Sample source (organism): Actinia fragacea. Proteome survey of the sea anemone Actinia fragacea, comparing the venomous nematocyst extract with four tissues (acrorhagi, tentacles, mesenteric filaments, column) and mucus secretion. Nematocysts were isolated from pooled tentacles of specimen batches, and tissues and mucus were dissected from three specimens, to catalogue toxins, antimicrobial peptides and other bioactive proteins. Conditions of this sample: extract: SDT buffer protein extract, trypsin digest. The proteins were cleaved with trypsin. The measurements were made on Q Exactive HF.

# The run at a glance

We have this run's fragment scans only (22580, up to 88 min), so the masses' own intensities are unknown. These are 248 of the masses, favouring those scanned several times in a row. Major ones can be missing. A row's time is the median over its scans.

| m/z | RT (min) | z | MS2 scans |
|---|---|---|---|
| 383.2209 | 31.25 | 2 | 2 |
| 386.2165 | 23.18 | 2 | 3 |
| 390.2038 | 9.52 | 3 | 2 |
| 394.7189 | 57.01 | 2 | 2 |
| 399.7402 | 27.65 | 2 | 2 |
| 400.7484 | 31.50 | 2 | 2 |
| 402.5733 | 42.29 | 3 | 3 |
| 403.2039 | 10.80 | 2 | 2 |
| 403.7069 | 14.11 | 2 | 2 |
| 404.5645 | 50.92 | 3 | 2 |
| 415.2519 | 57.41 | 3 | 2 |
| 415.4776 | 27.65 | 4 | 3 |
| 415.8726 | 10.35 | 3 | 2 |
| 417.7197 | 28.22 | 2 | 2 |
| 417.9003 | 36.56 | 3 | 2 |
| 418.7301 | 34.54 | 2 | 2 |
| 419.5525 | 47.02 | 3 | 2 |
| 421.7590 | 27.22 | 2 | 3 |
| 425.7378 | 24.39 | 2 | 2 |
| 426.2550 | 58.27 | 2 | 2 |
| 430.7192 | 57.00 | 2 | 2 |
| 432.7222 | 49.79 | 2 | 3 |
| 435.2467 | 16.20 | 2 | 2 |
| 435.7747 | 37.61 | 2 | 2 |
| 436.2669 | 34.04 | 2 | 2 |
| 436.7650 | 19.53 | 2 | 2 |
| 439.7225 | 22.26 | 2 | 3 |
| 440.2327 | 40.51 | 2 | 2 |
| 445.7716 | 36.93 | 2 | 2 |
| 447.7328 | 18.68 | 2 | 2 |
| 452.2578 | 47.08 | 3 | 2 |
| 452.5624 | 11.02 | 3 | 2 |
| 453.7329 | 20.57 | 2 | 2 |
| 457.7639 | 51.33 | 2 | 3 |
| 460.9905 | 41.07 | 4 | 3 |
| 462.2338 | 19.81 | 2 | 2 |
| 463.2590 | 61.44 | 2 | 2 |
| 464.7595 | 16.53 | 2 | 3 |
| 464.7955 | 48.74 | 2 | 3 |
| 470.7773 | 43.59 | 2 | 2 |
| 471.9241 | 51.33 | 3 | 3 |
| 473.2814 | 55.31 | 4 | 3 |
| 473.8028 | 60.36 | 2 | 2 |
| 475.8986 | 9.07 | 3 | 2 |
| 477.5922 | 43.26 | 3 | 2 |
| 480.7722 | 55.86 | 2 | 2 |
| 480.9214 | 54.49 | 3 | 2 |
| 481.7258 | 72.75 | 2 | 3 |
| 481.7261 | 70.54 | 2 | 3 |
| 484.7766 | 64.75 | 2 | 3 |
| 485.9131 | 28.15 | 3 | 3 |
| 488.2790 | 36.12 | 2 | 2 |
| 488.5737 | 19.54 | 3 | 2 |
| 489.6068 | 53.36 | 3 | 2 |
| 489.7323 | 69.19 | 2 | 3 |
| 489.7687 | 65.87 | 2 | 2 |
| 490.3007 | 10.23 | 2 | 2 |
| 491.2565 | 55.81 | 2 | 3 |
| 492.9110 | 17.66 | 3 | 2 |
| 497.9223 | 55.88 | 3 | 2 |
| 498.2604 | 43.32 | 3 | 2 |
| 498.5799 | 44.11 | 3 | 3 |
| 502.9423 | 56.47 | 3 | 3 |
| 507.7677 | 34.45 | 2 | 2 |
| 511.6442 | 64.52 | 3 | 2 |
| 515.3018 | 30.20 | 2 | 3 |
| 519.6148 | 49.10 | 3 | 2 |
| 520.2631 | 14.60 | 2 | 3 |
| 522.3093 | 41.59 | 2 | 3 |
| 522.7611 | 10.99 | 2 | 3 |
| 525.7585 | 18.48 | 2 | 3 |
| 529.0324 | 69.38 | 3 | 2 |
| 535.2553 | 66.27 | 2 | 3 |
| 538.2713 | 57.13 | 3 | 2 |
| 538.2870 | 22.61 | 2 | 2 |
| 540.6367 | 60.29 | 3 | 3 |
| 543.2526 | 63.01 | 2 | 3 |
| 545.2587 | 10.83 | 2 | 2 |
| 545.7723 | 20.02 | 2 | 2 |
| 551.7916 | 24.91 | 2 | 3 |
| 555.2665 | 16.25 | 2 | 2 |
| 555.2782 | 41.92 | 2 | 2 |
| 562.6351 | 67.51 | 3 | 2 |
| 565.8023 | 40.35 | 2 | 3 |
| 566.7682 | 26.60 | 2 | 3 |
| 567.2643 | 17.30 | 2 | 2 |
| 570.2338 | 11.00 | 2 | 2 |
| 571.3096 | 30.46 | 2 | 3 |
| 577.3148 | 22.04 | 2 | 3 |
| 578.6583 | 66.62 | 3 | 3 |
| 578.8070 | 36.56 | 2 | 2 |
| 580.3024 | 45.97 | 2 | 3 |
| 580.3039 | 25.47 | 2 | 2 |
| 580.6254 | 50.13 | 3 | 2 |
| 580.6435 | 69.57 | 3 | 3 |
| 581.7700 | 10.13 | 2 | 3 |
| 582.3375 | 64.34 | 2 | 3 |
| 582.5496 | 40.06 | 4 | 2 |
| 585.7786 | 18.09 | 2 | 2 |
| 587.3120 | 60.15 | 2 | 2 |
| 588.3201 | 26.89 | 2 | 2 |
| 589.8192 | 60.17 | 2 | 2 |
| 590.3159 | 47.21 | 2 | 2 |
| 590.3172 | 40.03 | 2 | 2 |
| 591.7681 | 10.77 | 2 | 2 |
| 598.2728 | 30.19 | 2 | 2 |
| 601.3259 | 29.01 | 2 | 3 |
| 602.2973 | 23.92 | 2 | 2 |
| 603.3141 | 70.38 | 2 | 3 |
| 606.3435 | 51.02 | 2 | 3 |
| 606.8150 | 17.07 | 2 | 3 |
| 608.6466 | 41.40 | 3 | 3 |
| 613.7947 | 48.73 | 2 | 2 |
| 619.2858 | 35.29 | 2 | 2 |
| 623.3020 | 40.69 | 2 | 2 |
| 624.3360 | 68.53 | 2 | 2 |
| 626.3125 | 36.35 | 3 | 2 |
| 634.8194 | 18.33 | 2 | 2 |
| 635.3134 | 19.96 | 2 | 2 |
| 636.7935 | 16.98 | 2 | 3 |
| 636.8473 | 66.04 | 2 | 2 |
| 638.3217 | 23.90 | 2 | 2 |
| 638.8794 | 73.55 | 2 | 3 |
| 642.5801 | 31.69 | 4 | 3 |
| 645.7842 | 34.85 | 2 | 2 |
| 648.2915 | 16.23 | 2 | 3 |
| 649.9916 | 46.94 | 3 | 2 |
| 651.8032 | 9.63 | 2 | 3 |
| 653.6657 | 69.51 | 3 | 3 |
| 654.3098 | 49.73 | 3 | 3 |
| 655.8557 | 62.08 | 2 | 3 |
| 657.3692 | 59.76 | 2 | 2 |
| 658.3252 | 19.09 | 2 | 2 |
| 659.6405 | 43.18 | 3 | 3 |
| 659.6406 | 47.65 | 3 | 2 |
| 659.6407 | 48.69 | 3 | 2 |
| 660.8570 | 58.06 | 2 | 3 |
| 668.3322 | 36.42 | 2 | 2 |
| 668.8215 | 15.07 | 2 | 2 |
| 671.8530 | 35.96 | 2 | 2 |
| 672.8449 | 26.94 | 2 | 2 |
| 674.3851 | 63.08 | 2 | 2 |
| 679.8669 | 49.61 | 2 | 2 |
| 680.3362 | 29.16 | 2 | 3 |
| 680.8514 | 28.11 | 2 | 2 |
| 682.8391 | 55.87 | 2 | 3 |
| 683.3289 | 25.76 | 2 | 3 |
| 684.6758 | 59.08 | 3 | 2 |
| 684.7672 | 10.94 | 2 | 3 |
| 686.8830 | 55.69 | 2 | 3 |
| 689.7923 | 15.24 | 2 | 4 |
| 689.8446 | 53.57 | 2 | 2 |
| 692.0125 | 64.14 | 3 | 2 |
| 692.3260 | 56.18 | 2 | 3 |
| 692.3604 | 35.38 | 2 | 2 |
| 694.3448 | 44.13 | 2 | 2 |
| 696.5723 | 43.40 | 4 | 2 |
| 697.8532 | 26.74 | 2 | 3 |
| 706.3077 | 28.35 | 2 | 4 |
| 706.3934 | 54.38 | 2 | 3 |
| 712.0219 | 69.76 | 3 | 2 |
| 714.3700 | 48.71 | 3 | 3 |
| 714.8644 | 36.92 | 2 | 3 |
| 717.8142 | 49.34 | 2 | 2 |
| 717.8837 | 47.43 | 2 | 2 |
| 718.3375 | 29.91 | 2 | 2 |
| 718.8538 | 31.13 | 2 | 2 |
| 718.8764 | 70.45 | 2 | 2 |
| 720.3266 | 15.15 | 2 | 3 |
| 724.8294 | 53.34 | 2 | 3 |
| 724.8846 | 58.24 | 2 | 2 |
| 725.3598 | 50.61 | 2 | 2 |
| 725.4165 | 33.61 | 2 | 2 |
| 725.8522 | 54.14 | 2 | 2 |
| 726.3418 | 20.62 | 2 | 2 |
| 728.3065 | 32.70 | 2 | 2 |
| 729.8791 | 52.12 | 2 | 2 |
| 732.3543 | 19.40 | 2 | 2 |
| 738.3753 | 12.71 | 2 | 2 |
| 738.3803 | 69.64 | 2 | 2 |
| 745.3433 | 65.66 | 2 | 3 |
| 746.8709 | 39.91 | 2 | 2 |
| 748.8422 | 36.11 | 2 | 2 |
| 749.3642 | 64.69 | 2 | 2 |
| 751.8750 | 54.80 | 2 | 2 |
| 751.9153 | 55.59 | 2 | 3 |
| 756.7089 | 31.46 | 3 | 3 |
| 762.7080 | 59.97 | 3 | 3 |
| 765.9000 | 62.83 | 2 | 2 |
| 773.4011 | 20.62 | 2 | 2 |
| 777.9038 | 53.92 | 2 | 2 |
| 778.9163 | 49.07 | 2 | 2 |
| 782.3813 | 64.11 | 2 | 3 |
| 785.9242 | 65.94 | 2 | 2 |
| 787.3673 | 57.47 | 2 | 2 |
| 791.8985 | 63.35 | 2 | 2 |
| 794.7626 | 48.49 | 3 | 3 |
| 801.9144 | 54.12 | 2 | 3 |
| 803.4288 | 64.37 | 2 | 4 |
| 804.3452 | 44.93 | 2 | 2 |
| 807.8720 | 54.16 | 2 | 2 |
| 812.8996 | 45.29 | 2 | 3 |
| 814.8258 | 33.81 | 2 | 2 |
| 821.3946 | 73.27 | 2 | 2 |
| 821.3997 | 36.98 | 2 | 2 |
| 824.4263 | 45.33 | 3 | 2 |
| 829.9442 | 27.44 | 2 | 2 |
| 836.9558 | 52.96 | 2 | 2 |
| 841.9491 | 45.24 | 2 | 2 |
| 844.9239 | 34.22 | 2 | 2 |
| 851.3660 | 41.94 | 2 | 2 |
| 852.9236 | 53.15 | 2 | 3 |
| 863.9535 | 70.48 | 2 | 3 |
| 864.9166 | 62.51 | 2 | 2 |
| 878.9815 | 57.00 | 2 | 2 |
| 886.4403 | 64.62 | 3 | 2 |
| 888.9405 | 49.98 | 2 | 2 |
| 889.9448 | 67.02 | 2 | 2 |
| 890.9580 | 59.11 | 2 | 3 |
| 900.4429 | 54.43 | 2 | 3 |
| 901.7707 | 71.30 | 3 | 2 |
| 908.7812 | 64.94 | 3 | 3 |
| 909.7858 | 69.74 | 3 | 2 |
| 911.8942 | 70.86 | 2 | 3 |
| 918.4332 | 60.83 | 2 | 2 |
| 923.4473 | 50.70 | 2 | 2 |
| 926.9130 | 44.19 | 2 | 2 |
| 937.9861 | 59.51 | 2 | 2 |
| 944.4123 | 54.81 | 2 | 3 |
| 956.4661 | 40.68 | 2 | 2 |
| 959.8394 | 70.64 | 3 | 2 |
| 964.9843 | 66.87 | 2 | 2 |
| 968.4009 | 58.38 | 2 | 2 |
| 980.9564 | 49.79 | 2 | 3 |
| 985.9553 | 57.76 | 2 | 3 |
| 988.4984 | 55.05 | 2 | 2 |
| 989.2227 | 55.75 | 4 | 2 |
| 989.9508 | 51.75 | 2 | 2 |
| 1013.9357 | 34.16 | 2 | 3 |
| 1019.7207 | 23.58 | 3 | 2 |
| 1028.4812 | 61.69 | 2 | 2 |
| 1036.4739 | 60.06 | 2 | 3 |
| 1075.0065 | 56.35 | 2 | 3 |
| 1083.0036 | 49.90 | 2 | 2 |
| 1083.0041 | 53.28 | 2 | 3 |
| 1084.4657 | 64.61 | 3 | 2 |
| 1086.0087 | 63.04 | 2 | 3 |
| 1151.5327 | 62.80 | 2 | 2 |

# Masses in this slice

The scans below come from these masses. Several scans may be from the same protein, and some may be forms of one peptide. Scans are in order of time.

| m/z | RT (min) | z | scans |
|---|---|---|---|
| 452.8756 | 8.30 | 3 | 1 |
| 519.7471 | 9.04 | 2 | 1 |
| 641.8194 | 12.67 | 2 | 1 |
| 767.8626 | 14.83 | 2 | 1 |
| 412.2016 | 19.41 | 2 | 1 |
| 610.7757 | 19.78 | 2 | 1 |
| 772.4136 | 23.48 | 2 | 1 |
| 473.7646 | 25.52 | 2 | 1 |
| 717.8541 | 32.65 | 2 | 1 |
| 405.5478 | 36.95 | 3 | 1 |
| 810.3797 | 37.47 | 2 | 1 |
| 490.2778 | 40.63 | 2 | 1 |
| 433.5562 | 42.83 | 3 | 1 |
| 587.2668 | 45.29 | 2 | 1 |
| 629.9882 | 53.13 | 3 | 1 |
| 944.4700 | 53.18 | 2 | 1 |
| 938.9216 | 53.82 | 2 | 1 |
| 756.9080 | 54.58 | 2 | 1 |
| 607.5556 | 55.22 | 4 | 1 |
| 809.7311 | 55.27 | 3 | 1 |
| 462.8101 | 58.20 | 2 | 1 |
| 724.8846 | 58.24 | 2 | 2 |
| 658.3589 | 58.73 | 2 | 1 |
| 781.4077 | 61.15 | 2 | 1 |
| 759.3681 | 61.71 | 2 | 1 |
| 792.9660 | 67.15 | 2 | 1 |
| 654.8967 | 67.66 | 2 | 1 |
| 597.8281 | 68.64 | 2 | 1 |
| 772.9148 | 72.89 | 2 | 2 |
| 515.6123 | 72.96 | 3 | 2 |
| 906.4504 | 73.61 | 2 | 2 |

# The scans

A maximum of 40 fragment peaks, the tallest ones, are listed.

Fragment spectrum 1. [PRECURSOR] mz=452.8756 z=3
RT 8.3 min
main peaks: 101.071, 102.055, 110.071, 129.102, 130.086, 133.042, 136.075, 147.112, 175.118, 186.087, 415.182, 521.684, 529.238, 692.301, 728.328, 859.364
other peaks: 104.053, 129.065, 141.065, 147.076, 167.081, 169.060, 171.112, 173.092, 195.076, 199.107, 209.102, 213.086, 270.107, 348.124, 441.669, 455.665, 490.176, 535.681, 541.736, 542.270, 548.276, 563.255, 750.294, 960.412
Peptide call: GAAHHLGQYC[+57.0215]DK (confidence 45%)
Ions assigned:
m/z 101.071: a2+
m/z 110.071: immonium H
m/z 129.065: b2+
m/z 129.102: y1-H2O+
m/z 130.086: y1-NH3+
m/z 133.042: immonium C(cam)
m/z 136.075: immonium Y
m/z 147.112: y1+

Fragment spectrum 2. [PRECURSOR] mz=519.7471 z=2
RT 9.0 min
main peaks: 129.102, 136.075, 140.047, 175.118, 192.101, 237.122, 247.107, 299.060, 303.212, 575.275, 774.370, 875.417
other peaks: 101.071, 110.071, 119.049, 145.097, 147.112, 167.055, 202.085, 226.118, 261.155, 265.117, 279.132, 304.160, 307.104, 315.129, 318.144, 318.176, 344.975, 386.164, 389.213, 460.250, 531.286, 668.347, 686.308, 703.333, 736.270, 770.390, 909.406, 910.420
Peptide call: YTAQDAAGNK (confidence 99%)
Ions assigned:
m/z 101.071: immonium Q
m/z 129.102: y1-H2O+
m/z 136.075: immonium Y
m/z 147.112: y1+
m/z 237.122: a2+
m/z 247.107: b2-H2O+
m/z 261.155: y2+
m/z 265.117: b2+
m/z 315.129: internal AQD
m/z 318.144: b3-H2O+
m/z 318.176: y3+
m/z 386.164: internal AQDA
m/z 389.213: y4+
m/z 460.250: y5+
m/z 575.275: y6+
m/z 686.308: y7-NH3+
m/z 703.333: y7+
m/z 774.370: y8+
m/z 875.417: y9+

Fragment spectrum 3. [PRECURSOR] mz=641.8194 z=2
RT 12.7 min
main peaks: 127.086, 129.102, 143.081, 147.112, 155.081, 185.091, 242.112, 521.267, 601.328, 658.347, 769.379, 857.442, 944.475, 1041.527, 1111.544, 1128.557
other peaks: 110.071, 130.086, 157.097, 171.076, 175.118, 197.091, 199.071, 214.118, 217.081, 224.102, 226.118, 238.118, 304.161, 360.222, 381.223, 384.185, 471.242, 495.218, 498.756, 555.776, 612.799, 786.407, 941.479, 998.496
Peptide call: GPSPSAQGPGSNVK (confidence 90%)
Ions assigned:
m/z 127.086: a2+
m/z 129.102: y1-H2O+
m/z 130.086: y1-NH3+
m/z 147.112: y1+
m/z 155.081: b2+
m/z 157.097: internal PS-CO
m/z 185.091: internal PS
m/z 214.118: a3+
m/z 224.102: b3-H2O+
m/z 242.112: b3+
m/z 360.222: y3+
m/z 384.185: internal PSAQ
m/z 521.267: y11++
m/z 555.776: y12-H2O++
m/z 601.328: y6+
m/z 658.347: y7+
m/z 769.379: y8-NH3+
m/z 786.407: y8+
m/z 857.442: y9+
m/z 944.475: y10+
m/z 1041.527: y11+
m/z 1128.557: y12+

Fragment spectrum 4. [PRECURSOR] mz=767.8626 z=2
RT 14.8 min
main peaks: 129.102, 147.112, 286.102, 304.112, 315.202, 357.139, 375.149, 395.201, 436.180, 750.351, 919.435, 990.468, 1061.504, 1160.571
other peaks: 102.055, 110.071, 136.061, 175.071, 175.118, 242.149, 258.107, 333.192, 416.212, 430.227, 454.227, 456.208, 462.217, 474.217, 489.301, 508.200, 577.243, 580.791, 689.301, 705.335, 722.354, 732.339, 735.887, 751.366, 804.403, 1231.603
Peptide call: SSEAVAADVKDEGEK (confidence 99%)
Ions assigned:
m/z 102.055: immonium E
m/z 129.102: y1-H2O+
m/z 147.112: y1+
m/z 175.071: b2+
m/z 242.149: internal AVA
m/z 258.107: internal AAD
m/z 286.102: b3-H2O+
m/z 304.112: b3+
m/z 357.139: b4-H2O+
m/z 375.149: b4+
m/z 456.208: b5-H2O+
m/z 462.217: y4+
m/z 474.217: b5+
m/z 577.243: y5+
m/z 580.791: y11++
m/z 705.335: y6+
m/z 804.403: y7+
m/z 919.435: y8+
m/z 990.468: y9+
m/z 1061.504: y10+
m/z 1160.571: y11+
m/z 1231.603: y12+

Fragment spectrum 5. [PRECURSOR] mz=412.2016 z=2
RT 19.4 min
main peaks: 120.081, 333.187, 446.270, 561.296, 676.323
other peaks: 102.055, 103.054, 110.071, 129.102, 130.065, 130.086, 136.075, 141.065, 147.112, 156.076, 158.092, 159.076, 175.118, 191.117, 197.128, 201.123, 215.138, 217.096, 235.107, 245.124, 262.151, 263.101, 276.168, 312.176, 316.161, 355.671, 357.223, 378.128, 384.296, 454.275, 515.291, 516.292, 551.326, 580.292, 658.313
Peptide call: FDDIASR (confidence 99%)
Ions assigned:
m/z 120.081: immonium F
m/z 141.065: internal AS-H2O
m/z 158.092: y1-NH3+
m/z 159.076: internal AS
m/z 175.118: y1+
m/z 235.107: a2+
m/z 245.124: y2-NH3+
m/z 262.151: y2+
m/z 263.101: b2+
m/z 316.161: y3-NH3+
m/z 333.187: y3+
m/z 378.128: b3+
m/z 446.270: y4+
m/z 561.296: y5+
m/z 658.313: y6-H2O+
m/z 676.323: y6+

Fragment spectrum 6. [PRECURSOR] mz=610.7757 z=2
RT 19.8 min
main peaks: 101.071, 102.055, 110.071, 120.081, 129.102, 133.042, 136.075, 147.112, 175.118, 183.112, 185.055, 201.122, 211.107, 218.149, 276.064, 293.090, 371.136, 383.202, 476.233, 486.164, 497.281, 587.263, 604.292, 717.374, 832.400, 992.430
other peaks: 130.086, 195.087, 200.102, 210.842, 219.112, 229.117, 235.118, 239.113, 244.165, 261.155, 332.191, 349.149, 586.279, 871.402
Peptide call: EVC[+57.0215]DLQEEAK (confidence 99%)
Ions assigned:
m/z 101.071: immonium Q
m/z 102.055: a1+
m/z 129.102: y1-H2O+
m/z 130.086: y1-NH3+
m/z 133.042: immonium C(cam)
m/z 147.112: y1+
m/z 201.122: a2+
m/z 211.107: b2-H2O+
m/z 218.149: y2+
m/z 229.117: b2+
m/z 276.064: internal C[+57.0215]D
m/z 371.136: b3-H2O+
m/z 476.233: y4+
m/z 486.164: b4-H2O+
m/z 586.279: y5-H2O+
m/z 587.263: y5-NH3+
m/z 604.292: y5+
m/z 717.374: y6+
m/z 832.400: y7+
m/z 992.430: y8+

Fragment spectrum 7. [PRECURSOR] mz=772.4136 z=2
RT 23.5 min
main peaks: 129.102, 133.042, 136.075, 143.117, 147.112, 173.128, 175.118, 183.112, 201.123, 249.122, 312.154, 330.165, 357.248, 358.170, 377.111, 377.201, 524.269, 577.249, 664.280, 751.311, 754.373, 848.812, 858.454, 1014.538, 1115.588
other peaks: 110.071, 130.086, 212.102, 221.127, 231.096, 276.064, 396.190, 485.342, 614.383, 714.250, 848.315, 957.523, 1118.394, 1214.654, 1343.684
Peptide call: VTEVTGVEDEKPIK (confidence 99%)
Ions assigned:
m/z 129.102: y1-H2O+
m/z 130.086: y1-NH3+
m/z 147.112: y1+
m/z 173.128: a2+
m/z 183.112: b2-H2O+
m/z 201.123: b2+
m/z 231.096: internal TE
m/z 312.154: b3-H2O+
m/z 330.165: b3+
m/z 357.248: y3+
m/z 485.342: y4+
m/z 614.383: y5+
m/z 858.454: y7+
m/z 957.523: y8+
m/z 1014.538: y9+
m/z 1115.588: y10+
m/z 1214.654: y11+
m/z 1343.684: y12+

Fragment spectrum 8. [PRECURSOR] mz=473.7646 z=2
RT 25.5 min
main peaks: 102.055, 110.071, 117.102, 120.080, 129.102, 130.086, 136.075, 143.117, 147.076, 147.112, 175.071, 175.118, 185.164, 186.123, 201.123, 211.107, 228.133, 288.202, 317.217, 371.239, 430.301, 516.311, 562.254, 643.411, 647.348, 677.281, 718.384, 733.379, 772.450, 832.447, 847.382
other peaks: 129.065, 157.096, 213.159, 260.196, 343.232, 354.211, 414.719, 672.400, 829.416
Peptide call: SSENVIGLK (confidence 99%)
Ions assigned:
m/z 102.055: immonium E
m/z 129.102: y1-H2O+
m/z 130.086: y1-NH3+
m/z 147.076: a2+
m/z 147.112: y1+
m/z 175.071: b2+
m/z 260.196: y2+
m/z 317.217: y3+
m/z 430.301: y4+
m/z 643.411: y6+
m/z 772.450: y7+

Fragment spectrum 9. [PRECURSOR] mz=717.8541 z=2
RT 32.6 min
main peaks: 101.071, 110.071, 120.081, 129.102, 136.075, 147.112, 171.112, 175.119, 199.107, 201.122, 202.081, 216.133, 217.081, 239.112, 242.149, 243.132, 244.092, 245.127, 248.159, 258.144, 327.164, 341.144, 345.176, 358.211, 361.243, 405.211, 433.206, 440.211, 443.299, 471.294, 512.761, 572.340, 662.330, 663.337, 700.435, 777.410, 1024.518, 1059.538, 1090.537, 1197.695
Peptide call: SKEPDVFENIEK (confidence 90%)
Ions assigned:
m/z 120.081: immonium F
m/z 129.102: y1-H2O+
m/z 147.112: y1+
m/z 199.107: b2-NH3+
m/z 216.133: b2+
m/z 258.144: y2-H2O+
m/z 327.164: b3-H2O+
m/z 345.176: b3+
m/z 1090.537: y9+

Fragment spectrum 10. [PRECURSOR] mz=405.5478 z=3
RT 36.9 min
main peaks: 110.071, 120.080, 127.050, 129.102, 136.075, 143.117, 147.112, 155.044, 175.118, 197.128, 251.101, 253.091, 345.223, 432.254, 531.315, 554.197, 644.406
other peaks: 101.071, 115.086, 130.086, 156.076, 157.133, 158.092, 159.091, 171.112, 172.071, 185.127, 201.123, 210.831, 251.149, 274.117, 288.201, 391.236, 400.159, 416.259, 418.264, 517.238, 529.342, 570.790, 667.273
Peptide call: GNFDHIVSGLR (confidence 99%)
Ions assigned:
m/z 110.071: immonium H
m/z 120.080: immonium F
m/z 143.117: internal GL-CO
m/z 155.044: b2-NH3+
m/z 158.092: y1-NH3+
m/z 171.112: internal GL
m/z 172.071: b2+
m/z 175.118: y1+
m/z 251.149: internal HI
m/z 253.091: internal DH
m/z 288.201: y2+
m/z 345.223: y3+
m/z 391.236: y7++
m/z 400.159: internal FDH
m/z 432.254: y4+
m/z 554.197: b5-NH3+
m/z 570.790: y10-NH3++
m/z 644.406: y6+

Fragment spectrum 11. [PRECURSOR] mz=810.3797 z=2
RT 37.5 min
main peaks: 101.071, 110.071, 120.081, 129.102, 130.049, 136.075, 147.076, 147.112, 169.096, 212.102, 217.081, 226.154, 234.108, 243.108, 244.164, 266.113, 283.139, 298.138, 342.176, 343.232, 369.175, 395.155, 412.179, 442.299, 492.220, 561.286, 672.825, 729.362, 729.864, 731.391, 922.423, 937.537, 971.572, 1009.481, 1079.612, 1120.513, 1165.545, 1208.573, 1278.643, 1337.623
Peptide call: NPAEAQYDGIEDVAK (confidence 99%)
Ions assigned:
m/z 101.071: immonium Q
m/z 129.102: y1-H2O+
m/z 136.075: immonium Y
m/z 147.112: y1+
m/z 212.102: b2+
m/z 266.113: b3-NH3+
m/z 283.139: b3+
m/z 298.138: internal PAE
m/z 369.175: internal PAEA
m/z 395.155: b4-NH3+
m/z 412.179: b4+
m/z 561.286: y5+
m/z 731.391: y7+
m/z 1009.481: y9+
m/z 1120.513: y10-NH3+
m/z 1208.573: y11+
m/z 1337.623: y12+

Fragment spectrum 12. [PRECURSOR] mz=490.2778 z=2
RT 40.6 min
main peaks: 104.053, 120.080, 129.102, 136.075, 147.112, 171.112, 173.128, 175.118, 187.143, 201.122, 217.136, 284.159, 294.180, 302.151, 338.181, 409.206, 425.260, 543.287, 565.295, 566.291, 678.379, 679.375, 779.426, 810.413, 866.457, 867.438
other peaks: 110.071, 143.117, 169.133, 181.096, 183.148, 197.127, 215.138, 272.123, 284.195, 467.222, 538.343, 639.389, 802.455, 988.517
Peptide call: ISTIGVDFK (confidence 80%); or LSTIGVDFK (confidence 15%)
The I/L forms fit the peaks equally well.
Ions assigned under the best match:
m/z 120.080: immonium F
m/z 129.102: y1-H2O+
m/z 143.117: internal IG-CO
m/z 147.112: y1+
m/z 171.112: internal IG
m/z 173.128: a2+
m/z 187.143: internal TI-CO
m/z 197.127: internal TI-H2O
m/z 201.122: b2+
m/z 215.138: internal TI
m/z 272.123: internal GVD
m/z 284.159: b3-H2O+
m/z 294.180: y2+
m/z 409.206: y3+
m/z 565.295: y5+
m/z 678.379: y6+
m/z 779.426: y7+
m/z 866.457: y8+

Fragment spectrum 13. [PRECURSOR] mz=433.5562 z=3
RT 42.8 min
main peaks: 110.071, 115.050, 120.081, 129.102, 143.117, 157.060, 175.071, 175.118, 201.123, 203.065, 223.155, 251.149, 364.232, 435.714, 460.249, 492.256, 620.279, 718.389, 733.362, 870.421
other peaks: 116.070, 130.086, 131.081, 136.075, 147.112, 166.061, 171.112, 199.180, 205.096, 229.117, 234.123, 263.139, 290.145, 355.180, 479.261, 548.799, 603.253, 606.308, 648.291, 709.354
Peptide call: SDLLHIC[+57.0215]GIDR (confidence 99%)
Ions assigned:
m/z 110.071: immonium H
m/z 143.117: internal GI-CO
m/z 171.112: internal GI
m/z 175.071: a2+
m/z 175.118: y1+
m/z 201.123: internal DL-CO
m/z 203.065: b2+
m/z 223.155: internal LH-CO
m/z 229.117: internal DL
m/z 251.149: internal LH
m/z 290.145: y2+
m/z 364.232: internal LLH
m/z 435.714: y7++
m/z 460.249: y4+
m/z 479.261: internal DLLH
m/z 492.256: y8++
m/z 548.799: y9++
m/z 603.253: y5-NH3+
m/z 606.308: y10++
m/z 620.279: y5+
m/z 733.362: y6+
m/z 870.421: y7+

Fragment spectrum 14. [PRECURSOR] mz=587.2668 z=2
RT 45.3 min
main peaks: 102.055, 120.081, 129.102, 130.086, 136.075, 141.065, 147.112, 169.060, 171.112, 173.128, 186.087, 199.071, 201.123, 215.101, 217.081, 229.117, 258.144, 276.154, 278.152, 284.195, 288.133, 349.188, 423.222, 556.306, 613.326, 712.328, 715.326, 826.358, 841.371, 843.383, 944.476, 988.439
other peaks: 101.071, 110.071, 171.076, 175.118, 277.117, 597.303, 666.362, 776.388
Peptide call: ANFEDFTAMK (confidence 99%)
Ions assigned:
m/z 102.055: immonium E
m/z 120.081: immonium F
m/z 129.102: y1-H2O+
m/z 130.086: y1-NH3+
m/z 147.112: y1+
m/z 169.060: b2-NH3+
m/z 186.087: b2+
m/z 278.152: y2+
m/z 349.188: y3+
m/z 597.303: y5+
m/z 712.328: y6+
m/z 841.371: y7+
m/z 988.439: y8+

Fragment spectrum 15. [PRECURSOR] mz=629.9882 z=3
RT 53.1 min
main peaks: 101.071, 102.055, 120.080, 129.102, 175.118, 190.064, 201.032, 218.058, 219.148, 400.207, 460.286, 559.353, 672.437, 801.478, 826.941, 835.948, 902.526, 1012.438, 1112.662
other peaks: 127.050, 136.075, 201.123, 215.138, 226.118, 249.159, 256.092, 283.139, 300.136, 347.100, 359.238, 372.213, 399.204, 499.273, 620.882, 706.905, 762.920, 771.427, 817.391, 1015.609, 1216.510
Peptide call: GC[+57.0215]EEGDKPLTELVTLAR (confidence 99%)
Ions assigned:
m/z 102.055: immonium E
m/z 175.118: y1+
m/z 190.064: a2+
m/z 201.123: internal VT
m/z 215.138: internal LT
m/z 218.058: b2+
m/z 347.100: b3+
m/z 359.238: y3+
m/z 460.286: y4+
m/z 559.353: y5+
m/z 620.882: y11++
m/z 672.437: y6+
m/z 706.905: y13++
m/z 762.920: y14-NH3++
m/z 771.427: y14++
m/z 801.478: y7+
m/z 826.941: y15-H2O++
m/z 835.948: y15++
m/z 902.526: y8+
m/z 1015.609: y9+
m/z 1112.662: y10+
m/z 1216.510: b11+

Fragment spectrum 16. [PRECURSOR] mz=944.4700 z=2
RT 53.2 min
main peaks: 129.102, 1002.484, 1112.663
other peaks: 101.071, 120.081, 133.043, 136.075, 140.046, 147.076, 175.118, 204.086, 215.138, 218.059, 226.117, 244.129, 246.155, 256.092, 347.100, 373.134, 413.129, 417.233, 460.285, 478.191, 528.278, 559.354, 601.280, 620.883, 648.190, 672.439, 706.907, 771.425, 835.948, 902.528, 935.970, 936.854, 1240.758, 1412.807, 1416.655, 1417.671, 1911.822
Same neutral mass as scan 15, in a different charge state and at about the same time. The peaks in common include that scan's y5+, y6+, y8+, y10+, y11++, y13++, y14++ and y15++.
Peptide call: GC[+57.0215]EEGDKPLTELVTLAR (confidence 90%)
Ions assigned:
m/z 133.043: immonium C(cam)
m/z 175.118: y1+
m/z 215.138: internal LT
m/z 218.059: b2+
m/z 244.129: internal DK
m/z 246.155: y2+
m/z 347.100: b3+
m/z 460.285: y4+
m/z 559.354: y5+
m/z 620.883: y11++
m/z 648.190: b6+
m/z 672.439: y6+
m/z 706.907: y13++
m/z 771.425: y14++
m/z 835.948: y15++
m/z 902.528: y8+
m/z 1112.663: y10+
m/z 1240.758: y11+
m/z 1412.807: y13+

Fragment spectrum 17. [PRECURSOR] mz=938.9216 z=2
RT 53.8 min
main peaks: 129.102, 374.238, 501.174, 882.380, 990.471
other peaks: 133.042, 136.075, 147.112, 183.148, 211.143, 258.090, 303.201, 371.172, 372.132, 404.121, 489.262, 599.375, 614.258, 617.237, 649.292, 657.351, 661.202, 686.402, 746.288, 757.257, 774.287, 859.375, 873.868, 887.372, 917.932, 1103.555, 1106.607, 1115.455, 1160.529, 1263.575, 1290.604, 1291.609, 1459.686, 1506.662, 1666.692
Peptide call: IPC[+57.0215]NEC[+57.0215]LPMLC[+57.0215]DAGVK (confidence 99%)
Ions assigned:
m/z 129.102: y1-H2O+
m/z 133.042: immonium C(cam)
m/z 147.112: y1+
m/z 183.148: a2+
m/z 211.143: b2+
m/z 258.090: internal PC[+57.0215]
m/z 303.201: y3+
m/z 371.172: b3+
m/z 372.132: internal PC[+57.0215]N
m/z 374.238: y4+
m/z 404.121: internal C[+57.0215]NE
m/z 489.262: y5+
m/z 501.174: internal PC[+57.0215]NE
m/z 614.258: b5+
m/z 617.237: internal PMLC[+57.0215]D
m/z 649.292: y6+
m/z 661.202: internal PC[+57.0215]NEC[+57.0215]
m/z 746.288: a6+
m/z 757.257: b6-NH3+
m/z 774.287: b6+
m/z 859.375: a7+
m/z 873.868: y15-NH3++
m/z 882.380: y15++
m/z 887.372: b7+
m/z 990.471: y9+
m/z 1103.555: y10+
m/z 1115.455: b9+
m/z 1263.575: y11+
m/z 1506.662: y13+
m/z 1666.692: y14+

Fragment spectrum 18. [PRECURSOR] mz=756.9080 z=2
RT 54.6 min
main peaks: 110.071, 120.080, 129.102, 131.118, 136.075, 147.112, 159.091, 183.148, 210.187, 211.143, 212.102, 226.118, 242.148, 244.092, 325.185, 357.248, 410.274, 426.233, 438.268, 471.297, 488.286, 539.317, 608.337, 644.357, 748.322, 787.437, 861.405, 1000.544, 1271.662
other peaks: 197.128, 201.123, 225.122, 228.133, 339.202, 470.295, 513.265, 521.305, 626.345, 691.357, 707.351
Peptide call: IQDGVNVEAVMPLK (confidence 90%)
Ions assigned:
m/z 129.102: y1-H2O+
m/z 147.112: y1+
m/z 225.122: b2-NH3+
m/z 242.148: b2+
m/z 357.248: y3+
m/z 488.286: y4+
m/z 513.265: b5+
m/z 691.357: y13-H2O++
m/z 787.437: y7+
m/z 1000.544: y9+
m/z 1271.662: y12+

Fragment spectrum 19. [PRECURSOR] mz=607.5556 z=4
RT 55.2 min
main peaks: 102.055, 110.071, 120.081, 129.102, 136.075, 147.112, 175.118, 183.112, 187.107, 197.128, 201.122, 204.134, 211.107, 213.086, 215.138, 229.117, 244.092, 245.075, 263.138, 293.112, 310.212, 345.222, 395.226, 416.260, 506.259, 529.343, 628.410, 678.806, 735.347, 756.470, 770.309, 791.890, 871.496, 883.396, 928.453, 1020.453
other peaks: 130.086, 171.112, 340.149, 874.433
Peptide call: EVELTSSVLLGAAHHLGQYC[+57.0215]DK (confidence 90%)
Ions assigned:
m/z 102.055: a1+
m/z 110.071: immonium H
m/z 129.102: y1-H2O+
m/z 130.086: y1-NH3+
m/z 136.075: immonium Y
m/z 147.112: y1+
m/z 171.112: internal LG
m/z 187.107: internal SV
m/z 197.128: internal LT-H2O
m/z 201.122: a2+
m/z 211.107: b2-H2O+
m/z 215.138: internal LT
m/z 229.117: b2+
m/z 340.149: b3-H2O+
m/z 678.806: y12++
m/z 735.347: y13++
m/z 770.309: y6+
m/z 791.890: y14++
m/z 883.396: y7+
m/z 928.453: y17++
m/z 1020.453: y8+

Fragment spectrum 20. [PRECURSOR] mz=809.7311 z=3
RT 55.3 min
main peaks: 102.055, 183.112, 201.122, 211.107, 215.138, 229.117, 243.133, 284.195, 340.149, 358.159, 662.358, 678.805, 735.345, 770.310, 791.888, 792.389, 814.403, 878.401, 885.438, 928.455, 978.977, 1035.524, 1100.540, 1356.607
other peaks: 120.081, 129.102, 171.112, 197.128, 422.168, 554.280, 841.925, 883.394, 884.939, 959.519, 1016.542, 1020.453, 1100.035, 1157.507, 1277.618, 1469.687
The same neutral mass as scan 19, at another charge and at about the same time. Recurring here: scan 19's b2+, y6+, y7+, y8+, y12++, y13++, y14++ and y17++.
Peptide call: EVELTSSVLLGAAHHLGQYC[+57.0215]DK (confidence 90%)
Ions assigned:
m/z 102.055: a1+
m/z 129.102: y1-H2O+
m/z 171.112: internal LG
m/z 197.128: internal LT-H2O
m/z 201.122: a2+
m/z 211.107: b2-H2O+
m/z 215.138: internal LT
m/z 229.117: b2+
m/z 243.133: internal EL
m/z 284.195: internal LLG
m/z 340.149: b3-H2O+
m/z 358.159: b3+
m/z 422.168: y3+
m/z 554.280: b5-H2O+
m/z 678.805: y12++
m/z 735.345: y13++
m/z 770.310: y6+
m/z 791.888: y14++
m/z 792.389: y14++ isotope
m/z 883.394: y7+
m/z 884.939: y16++
m/z 885.438: y16++ isotope
m/z 928.455: y17++
m/z 978.977: y18++
m/z 1020.453: y8+
m/z 1035.524: y19++
m/z 1100.035: y20++
m/z 1100.540: y20++ isotope
m/z 1157.507: y9+
m/z 1356.607: y12+
m/z 1469.687: y13+

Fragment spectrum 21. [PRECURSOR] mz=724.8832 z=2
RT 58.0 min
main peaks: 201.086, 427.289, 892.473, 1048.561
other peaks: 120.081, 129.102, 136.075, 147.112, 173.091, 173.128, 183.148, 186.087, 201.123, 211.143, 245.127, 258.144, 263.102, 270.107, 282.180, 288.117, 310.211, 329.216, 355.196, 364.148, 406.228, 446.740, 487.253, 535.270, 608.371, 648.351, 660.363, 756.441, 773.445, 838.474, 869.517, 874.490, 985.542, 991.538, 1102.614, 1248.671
Peptide call: AESLGVPFLETSAK (confidence 99%)
Ions assigned:
m/z 120.081: immonium F
m/z 129.102: y1-H2O+
m/z 147.112: y1+
m/z 173.091: a2+
m/z 201.086: b2+
m/z 201.123: y2-NH3+
m/z 245.127: internal PF
m/z 258.144: internal SLG
m/z 270.107: b3-H2O+
m/z 288.117: b3+
m/z 406.228: y4+
m/z 446.740: y8++
m/z 487.253: internal PFLE
m/z 535.270: y5+
m/z 648.351: y6+
m/z 892.473: y8+
m/z 991.538: y9+
m/z 1048.561: y10+
m/z 1248.671: y12+

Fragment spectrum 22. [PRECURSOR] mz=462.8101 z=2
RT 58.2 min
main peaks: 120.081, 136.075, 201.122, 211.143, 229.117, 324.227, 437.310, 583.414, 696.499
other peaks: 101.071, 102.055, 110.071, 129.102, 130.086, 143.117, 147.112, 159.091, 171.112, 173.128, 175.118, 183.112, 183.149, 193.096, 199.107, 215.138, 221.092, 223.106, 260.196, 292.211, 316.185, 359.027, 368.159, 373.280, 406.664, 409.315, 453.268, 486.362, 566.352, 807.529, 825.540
Peptide call: VEIPLLIK (confidence 99%)
Ions assigned:
m/z 102.055: immonium E
m/z 129.102: y1-H2O+
m/z 130.086: y1-NH3+
m/z 147.112: y1+
m/z 183.149: internal IP-CO
m/z 201.122: a2+
m/z 211.143: internal IP
m/z 229.117: b2+
m/z 260.196: y2+
m/z 292.211: y5++
m/z 324.227: internal IPL
m/z 373.280: y3+
m/z 437.310: internal IPLL
m/z 453.268: internal EIPL
m/z 486.362: y4+
m/z 583.414: y5+
m/z 696.499: y6+
m/z 807.529: y7-H2O+
m/z 825.540: y7+

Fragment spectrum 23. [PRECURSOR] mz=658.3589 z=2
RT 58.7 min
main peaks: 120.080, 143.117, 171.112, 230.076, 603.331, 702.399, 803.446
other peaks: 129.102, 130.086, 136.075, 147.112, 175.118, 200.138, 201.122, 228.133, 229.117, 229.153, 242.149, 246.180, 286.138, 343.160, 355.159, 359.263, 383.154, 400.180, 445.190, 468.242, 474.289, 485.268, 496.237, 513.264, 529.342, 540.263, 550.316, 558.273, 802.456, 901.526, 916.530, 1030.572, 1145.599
Peptide call: GLDNITVEDLVK (confidence 99%)
Ions assigned:
m/z 129.102: y1-H2O+
m/z 130.086: y1-NH3+
m/z 143.117: a2+
m/z 147.112: y1+
m/z 171.112: b2+
m/z 200.138: internal NI-CO
m/z 201.122: internal TV
m/z 228.133: internal NI
m/z 229.117: internal LD
m/z 229.153: y2-NH3+
m/z 230.076: internal DN
m/z 246.180: y2+
m/z 286.138: b3+
m/z 343.160: internal LDN
m/z 359.263: y3+
m/z 383.154: b4-NH3+
m/z 400.180: b4+
m/z 445.190: internal TVED
m/z 474.289: y4+
m/z 485.268: a5+
m/z 496.237: b5-NH3+
m/z 513.264: b5+
m/z 603.331: y5+
m/z 702.399: y6+
m/z 803.446: y7+
m/z 916.530: y8+
m/z 1030.572: y9+
m/z 1145.599: y10+

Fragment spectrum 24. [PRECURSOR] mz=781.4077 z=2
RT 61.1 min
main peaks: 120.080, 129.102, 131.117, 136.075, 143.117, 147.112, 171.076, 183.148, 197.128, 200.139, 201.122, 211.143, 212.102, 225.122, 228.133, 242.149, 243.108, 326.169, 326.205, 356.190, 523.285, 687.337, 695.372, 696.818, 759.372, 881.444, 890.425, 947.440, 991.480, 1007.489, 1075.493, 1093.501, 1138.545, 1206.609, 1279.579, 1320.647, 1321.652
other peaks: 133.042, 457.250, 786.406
Peptide call: IQNPDLWTAFTQK (confidence 99%)
Ions assigned:
m/z 120.080: immonium F
m/z 129.102: y1-H2O+
m/z 147.112: y1+
m/z 225.122: b2-NH3+
m/z 242.149: b2+
m/z 326.169: internal PDL
m/z 356.190: b3+
m/z 523.285: y4+
m/z 695.372: y6+
m/z 881.444: y7+
m/z 1206.609: y10+
m/z 1320.647: y11+
m/z 1321.652: y11+ isotope

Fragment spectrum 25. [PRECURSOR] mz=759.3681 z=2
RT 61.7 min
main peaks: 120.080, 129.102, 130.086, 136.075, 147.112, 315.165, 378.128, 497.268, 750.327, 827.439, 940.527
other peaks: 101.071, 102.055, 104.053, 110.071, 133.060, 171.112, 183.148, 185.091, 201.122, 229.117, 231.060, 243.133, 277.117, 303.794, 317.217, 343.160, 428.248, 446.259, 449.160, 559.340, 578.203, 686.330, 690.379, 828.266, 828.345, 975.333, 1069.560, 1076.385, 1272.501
Peptide call: DDFAELHMIEGLK (confidence 99%)
Ions assigned:
m/z 102.055: immonium E
m/z 104.053: immonium M
m/z 110.071: immonium H
m/z 120.080: immonium F
m/z 129.102: y1-H2O+
m/z 130.086: y1-NH3+
m/z 147.112: y1+
m/z 171.112: internal GL
m/z 231.060: b2+
m/z 243.133: internal EL
m/z 317.217: y3+
m/z 378.128: b3+
m/z 428.248: y4-H2O+
m/z 446.259: y4+
m/z 449.160: b4+
m/z 559.340: y5+
m/z 578.203: b5+
m/z 690.379: y6+
m/z 827.439: y7+
m/z 828.345: b7+
m/z 940.527: y8+
m/z 1069.560: y9+

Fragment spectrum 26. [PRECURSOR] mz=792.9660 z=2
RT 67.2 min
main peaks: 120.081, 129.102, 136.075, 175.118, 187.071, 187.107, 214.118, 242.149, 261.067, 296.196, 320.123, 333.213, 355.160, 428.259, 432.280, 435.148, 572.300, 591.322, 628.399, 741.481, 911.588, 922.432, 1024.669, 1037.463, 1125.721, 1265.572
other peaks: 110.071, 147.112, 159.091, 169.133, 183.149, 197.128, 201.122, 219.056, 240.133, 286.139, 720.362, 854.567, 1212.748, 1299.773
Peptide call: EGVSSTLGLLPVVVSK (confidence 99%)
Ions assigned:
m/z 129.102: y1-H2O+
m/z 147.112: y1+
m/z 187.071: b2+
m/z 286.139: b3+
m/z 296.196: internal PVV
m/z 333.213: y3+
m/z 355.160: b4-H2O+
m/z 432.280: y4+
m/z 628.399: y6+
m/z 741.481: y7+
m/z 854.567: y8+
m/z 911.588: y9+
m/z 1024.669: y10+
m/z 1125.721: y11+
m/z 1212.748: y12+
m/z 1299.773: y13+

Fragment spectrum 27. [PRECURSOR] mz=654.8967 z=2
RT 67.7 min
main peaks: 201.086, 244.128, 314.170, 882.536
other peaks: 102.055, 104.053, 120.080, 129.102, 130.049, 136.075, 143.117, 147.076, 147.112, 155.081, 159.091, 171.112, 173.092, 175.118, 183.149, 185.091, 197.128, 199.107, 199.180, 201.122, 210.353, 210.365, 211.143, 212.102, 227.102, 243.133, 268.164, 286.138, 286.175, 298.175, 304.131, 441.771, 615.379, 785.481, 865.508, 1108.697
Peptide call: AELIPGIIEVVR (confidence 99%)
Ions assigned:
m/z 102.055: immonium E
m/z 143.117: internal GI-CO
m/z 155.081: internal PG
m/z 171.112: internal GI
m/z 173.092: a2+
m/z 175.118: y1+
m/z 183.149: internal IP-CO
m/z 201.086: b2+
m/z 211.143: internal IP
m/z 243.133: internal EL
m/z 268.164: internal IPG
m/z 286.175: a3+
m/z 314.170: b3+
m/z 441.771: y8++
m/z 615.379: y5+
m/z 785.481: y7+
m/z 865.508: y8-NH3+
m/z 882.536: y8+
m/z 1108.697: y10+

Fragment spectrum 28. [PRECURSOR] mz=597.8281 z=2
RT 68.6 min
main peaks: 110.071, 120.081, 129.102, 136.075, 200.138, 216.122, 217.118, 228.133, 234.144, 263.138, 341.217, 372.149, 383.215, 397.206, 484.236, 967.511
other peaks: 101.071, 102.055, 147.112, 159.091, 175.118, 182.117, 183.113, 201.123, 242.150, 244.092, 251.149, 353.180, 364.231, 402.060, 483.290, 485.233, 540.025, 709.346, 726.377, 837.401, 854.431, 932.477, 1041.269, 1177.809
Peptide call: NLLQQLLHSE (confidence 90%)
Ions assigned:
m/z 101.071: immonium Q
m/z 102.055: immonium E
m/z 110.071: immonium H
m/z 200.138: a2+
m/z 228.133: b2+
m/z 341.217: b3+
m/z 364.231: internal LLH
m/z 372.149: y3+
m/z 483.290: internal LLQQ
m/z 485.233: y4+
m/z 709.346: y6-NH3+
m/z 726.377: y6+
m/z 837.401: y7-NH3+
m/z 854.431: y7+
m/z 967.511: y8+

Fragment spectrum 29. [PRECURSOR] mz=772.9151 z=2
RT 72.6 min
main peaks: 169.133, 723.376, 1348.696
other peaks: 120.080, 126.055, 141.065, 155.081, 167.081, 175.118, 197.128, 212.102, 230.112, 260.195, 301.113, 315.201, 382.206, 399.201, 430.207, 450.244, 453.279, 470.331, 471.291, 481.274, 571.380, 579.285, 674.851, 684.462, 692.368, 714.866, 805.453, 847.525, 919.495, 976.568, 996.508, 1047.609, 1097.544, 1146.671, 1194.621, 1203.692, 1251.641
Peptide call: VPPGFQNILEGFAR (confidence 99%)
Ions assigned:
m/z 120.080: immonium F
m/z 155.081: internal PG
m/z 169.133: a2+
m/z 175.118: y1+
m/z 197.128: b2+
m/z 399.201: internal PPGF
m/z 430.207: internal PGFQ
m/z 450.244: y4+
m/z 579.285: y5+
m/z 674.851: y12++
m/z 692.368: y6+
m/z 714.866: y13-NH3++
m/z 723.376: y13++
m/z 805.453: y7+
m/z 919.495: y8+
m/z 1194.621: y10+
m/z 1251.641: y11+
m/z 1348.696: y12+
Probable co-eluting peptide: GTALGVAEYLTPILK (2+, m/z 773.45): b3+ 230.112, y2+ 260.195, y4+ 470.331, y5+ 571.380, y6+ 684.462, y7+ 847.525, y8+ 976.568, y9+ 1047.609, y10+ 1146.671, y11+ 1203.692

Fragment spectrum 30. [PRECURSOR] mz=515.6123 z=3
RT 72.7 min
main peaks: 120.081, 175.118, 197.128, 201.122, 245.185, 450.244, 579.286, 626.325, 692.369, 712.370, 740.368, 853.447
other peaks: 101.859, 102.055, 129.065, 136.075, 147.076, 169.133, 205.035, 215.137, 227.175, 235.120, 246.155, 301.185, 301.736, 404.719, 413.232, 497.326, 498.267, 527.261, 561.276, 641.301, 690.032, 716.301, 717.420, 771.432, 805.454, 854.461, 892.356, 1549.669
Same neutral mass as scan 29, at another charge and at about the same time. The peaks in common include scan 29's b2+, y1+, y4+, y5+, y6+ and y7+.
Peptide call: VPPGFQNILEGFAR (confidence 98%)
Ions assigned:
m/z 102.055: immonium E
m/z 120.081: immonium F
m/z 169.133: a2+
m/z 175.118: y1+
m/z 197.128: b2+
m/z 227.175: internal IL
m/z 246.155: y2+
m/z 450.244: y4+
m/z 498.267: b5+
m/z 527.261: internal PPGFQ
m/z 561.276: y5-H2O+
m/z 579.286: y5+
m/z 626.325: b6+
m/z 641.301: internal PPGFQN
m/z 692.369: y6+
m/z 712.370: a7+
m/z 740.368: b7+
m/z 805.454: y7+
m/z 853.447: b8+

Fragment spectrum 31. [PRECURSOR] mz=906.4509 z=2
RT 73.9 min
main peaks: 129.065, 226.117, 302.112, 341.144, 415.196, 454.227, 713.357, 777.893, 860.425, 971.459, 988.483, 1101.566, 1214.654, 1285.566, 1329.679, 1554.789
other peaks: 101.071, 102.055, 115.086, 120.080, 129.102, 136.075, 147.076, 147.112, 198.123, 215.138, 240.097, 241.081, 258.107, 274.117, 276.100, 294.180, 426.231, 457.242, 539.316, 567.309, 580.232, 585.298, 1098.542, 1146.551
Peptide call: EQPQDIIQFGAQYFK (confidence 99%)
Ions assigned:
m/z 101.071: immonium Q
m/z 102.055: a1+
m/z 120.080: immonium F
m/z 129.065: internal GA
m/z 129.102: y1-H2O+
m/z 136.075: immonium Y
m/z 147.112: y1+
m/z 198.123: internal QP-CO
m/z 226.117: internal QP
m/z 240.097: b2-H2O+
m/z 241.081: b2-NH3+
m/z 258.107: b2+
m/z 294.180: y2+
m/z 341.144: internal PQD
m/z 454.227: internal PQDI
m/z 457.242: y3+
m/z 567.309: internal PQDII
m/z 580.232: b5-H2O+
m/z 585.298: y4+
m/z 713.357: y6+
m/z 777.893: y13++
m/z 860.425: y7+
m/z 971.459: y8-NH3+
m/z 988.483: y8+
m/z 1101.566: y9+
m/z 1214.654: y10+
m/z 1329.679: y11+
m/z 1554.789: y13+

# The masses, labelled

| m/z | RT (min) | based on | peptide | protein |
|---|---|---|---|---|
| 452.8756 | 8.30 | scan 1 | GAAHHLGQYC[+57.0215]DK (only a guess) | NADH dehydrogenase [ubiquinone] 1 alpha subcomplex subunit 8 (A0A6P8HVU3), if the peptide is right |
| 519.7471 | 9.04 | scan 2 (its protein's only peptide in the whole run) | YTAQDAAGNK | Uncharacterized protein LOC116298958 (A0A6P8I4B5) (rests on one peptide) |
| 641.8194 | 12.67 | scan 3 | GPSPSAQGPGSNVK | Ras-related protein Rab-1A (A0A6P8ILU8) |
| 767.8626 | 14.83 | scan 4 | SSEAVAADVKDEGEK | Claspin-like (A0A6P8HR02) |
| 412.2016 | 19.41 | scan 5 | FDDIASR | Uncharacterized protein LOC116307658 (A0A6P8J2H8) |
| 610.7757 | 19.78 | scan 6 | EVC[+57.0215]DLQEEAK | Uncharacterized protein LOC116307658 (A0A6P8J2H8) |
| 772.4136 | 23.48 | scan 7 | VTEVTGVEDEKPIK | Coatomer subunit delta (A0A6P8H2C2) |
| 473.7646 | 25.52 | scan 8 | SSENVIGLK | Coatomer subunit delta (A0A6P8H2C2) |
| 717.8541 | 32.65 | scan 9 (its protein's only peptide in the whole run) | SKEPDVFENIEK | Metalloendopeptidase (A0A6P8HTF8) (rests on one peptide) |
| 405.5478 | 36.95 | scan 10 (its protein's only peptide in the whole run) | GNFDHIVSGLR | Golgin subfamily B member 1-like isoform X1 (A0A6P8IUF8) (rests on one peptide) |
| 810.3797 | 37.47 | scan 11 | NPAEAQYDGIEDVAK | Importin-5-like (A0A6P8J111) |
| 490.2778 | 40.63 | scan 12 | ISTIGVDFK (I or L uncertain) | Ras-related protein Rab-1A (A0A6P8ILU8) |
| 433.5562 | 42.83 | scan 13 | SDLLHIC[+57.0215]GIDR | Dynamin-related protein DNM1-like (A0A6P8I472) |
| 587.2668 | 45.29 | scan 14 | ANFEDFTAMK | EF-hand domain-containing family member C2 (A0A6P8HQB4) |
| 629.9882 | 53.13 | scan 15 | GC[+57.0215]EEGDKPLTELVTLAR | Uncharacterized protein LOC116307658 (A0A6P8J2H8) |
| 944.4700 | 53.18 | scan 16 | GC[+57.0215]EEGDKPLTELVTLAR | Uncharacterized protein LOC116307658 (A0A6P8J2H8) |
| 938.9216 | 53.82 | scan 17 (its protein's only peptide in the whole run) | IPC[+57.0215]NEC[+57.0215]LPMLC[+57.0215]DAGVK | dCMP deaminase (A0A6P8IDC1) (rests on one peptide) |
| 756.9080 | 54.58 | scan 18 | IQDGVNVEAVMPLK | Protein mono-ADP-ribosyltransferase PARP12-like (A0A6P8I9U6) |
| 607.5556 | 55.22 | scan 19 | EVELTSSVLLGAAHHLGQYC[+57.0215]DK | NADH dehydrogenase [ubiquinone] 1 alpha subcomplex subunit 8 (A0A6P8HVU3) |
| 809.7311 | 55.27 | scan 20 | EVELTSSVLLGAAHHLGQYC[+57.0215]DK | NADH dehydrogenase [ubiquinone] 1 alpha subcomplex subunit 8 (A0A6P8HVU3) |
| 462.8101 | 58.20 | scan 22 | VEIPLLIK | Dynamin-related protein DNM1-like (A0A6P8I472) |
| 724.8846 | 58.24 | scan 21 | AESLGVPFLETSAK | Ras-related protein Rab-1A (A0A6P8ILU8) |
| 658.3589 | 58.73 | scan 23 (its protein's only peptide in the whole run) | GLDNITVEDLVK | Transcription and mRNA export factor ENY2 (A0A6P8IZ80) (rests on one peptide) |
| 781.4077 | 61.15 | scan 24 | IQNPDLWTAFTQK | Protein mono-ADP-ribosyltransferase PARP12-like (A0A6P8I9U6) |
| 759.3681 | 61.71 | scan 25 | DDFAELHMIEGLK | Clustered mitochondria protein homolog (A0A6P8HDI2) |
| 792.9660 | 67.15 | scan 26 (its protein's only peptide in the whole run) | EGVSSTLGLLPVVVSK | Uncharacterized protein LOC116298342 isoform X1 (A0A6P8I407) (rests on one peptide) |
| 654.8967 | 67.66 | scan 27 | AELIPGIIEVVR | Importin-5-like (A0A6P8J111) |
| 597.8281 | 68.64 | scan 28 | NLLQQLLHSE | EF-hand domain-containing family member C2 (A0A6P8HQB4) |
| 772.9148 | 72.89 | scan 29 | VPPGFQNILEGFAR | Claspin-like (A0A6P8HR02) |
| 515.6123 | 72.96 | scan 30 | VPPGFQNILEGFAR | Claspin-like (A0A6P8HR02) |
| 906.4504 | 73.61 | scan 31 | EQPQDIIQFGAQYFK | Claspin-like (A0A6P8HR02) |

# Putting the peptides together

- Scans 3, 12 and 21: 3 peptides of Ras-related protein Rab-1A (LOC116302738, A0A6P8ILU8, Actinia tenebrosa). These scans cover residues 41-49, 143-156 and 177-190 of its 205 residues.
- Scans 4, 29, 30 and 31: 3 peptides of Claspin-like (LOC116292010, A0A6P8HR02, Actinia tenebrosa). These scans cover residues 12-25, 30-44 and 190-204 of its 465 residues.
- Scans 5, 6, 15 and 16: 3 peptides of Uncharacterized protein LOC116307658 (LOC116307658, A0A6P8J2H8, Actinia tenebrosa). These scans cover residues 104-113, 459-475 and 537-543 of its 613 residues.
- Scans 7 and 8: 2 peptides of Coatomer subunit delta (LOC116287257, A0A6P8H2C2, Actinia tenebrosa). These scans cover residues 343-351 and 487-500 of its 515 residues.
- Scans 11 and 27: 2 peptides of Importin-5-like (LOC116307197, A0A6P8J111, Actinia tenebrosa). These scans cover residues 30-44 and 215-226 of its 1102 residues.
- Scans 13 and 22: 2 peptides of Dynamin-related protein DNM1-like (LOC116298052, A0A6P8I472, Actinia tenebrosa). These scans cover residues 295-305 and 320-327 of its 708 residues.
- Scans 14 and 28: 2 peptides of EF-hand domain-containing family member C2 (LOC116291798, A0A6P8HQB4, Actinia tenebrosa). These scans cover residues 620-629 and 727-736 of its 736 residues.
- Scans 18 and 24: 2 peptides of Protein mono-ADP-ribosyltransferase PARP12-like (LOC116300153, A0A6P8I9U6, Actinia tenebrosa). These scans cover residues 63-76 and 553-565 of its 703 residues.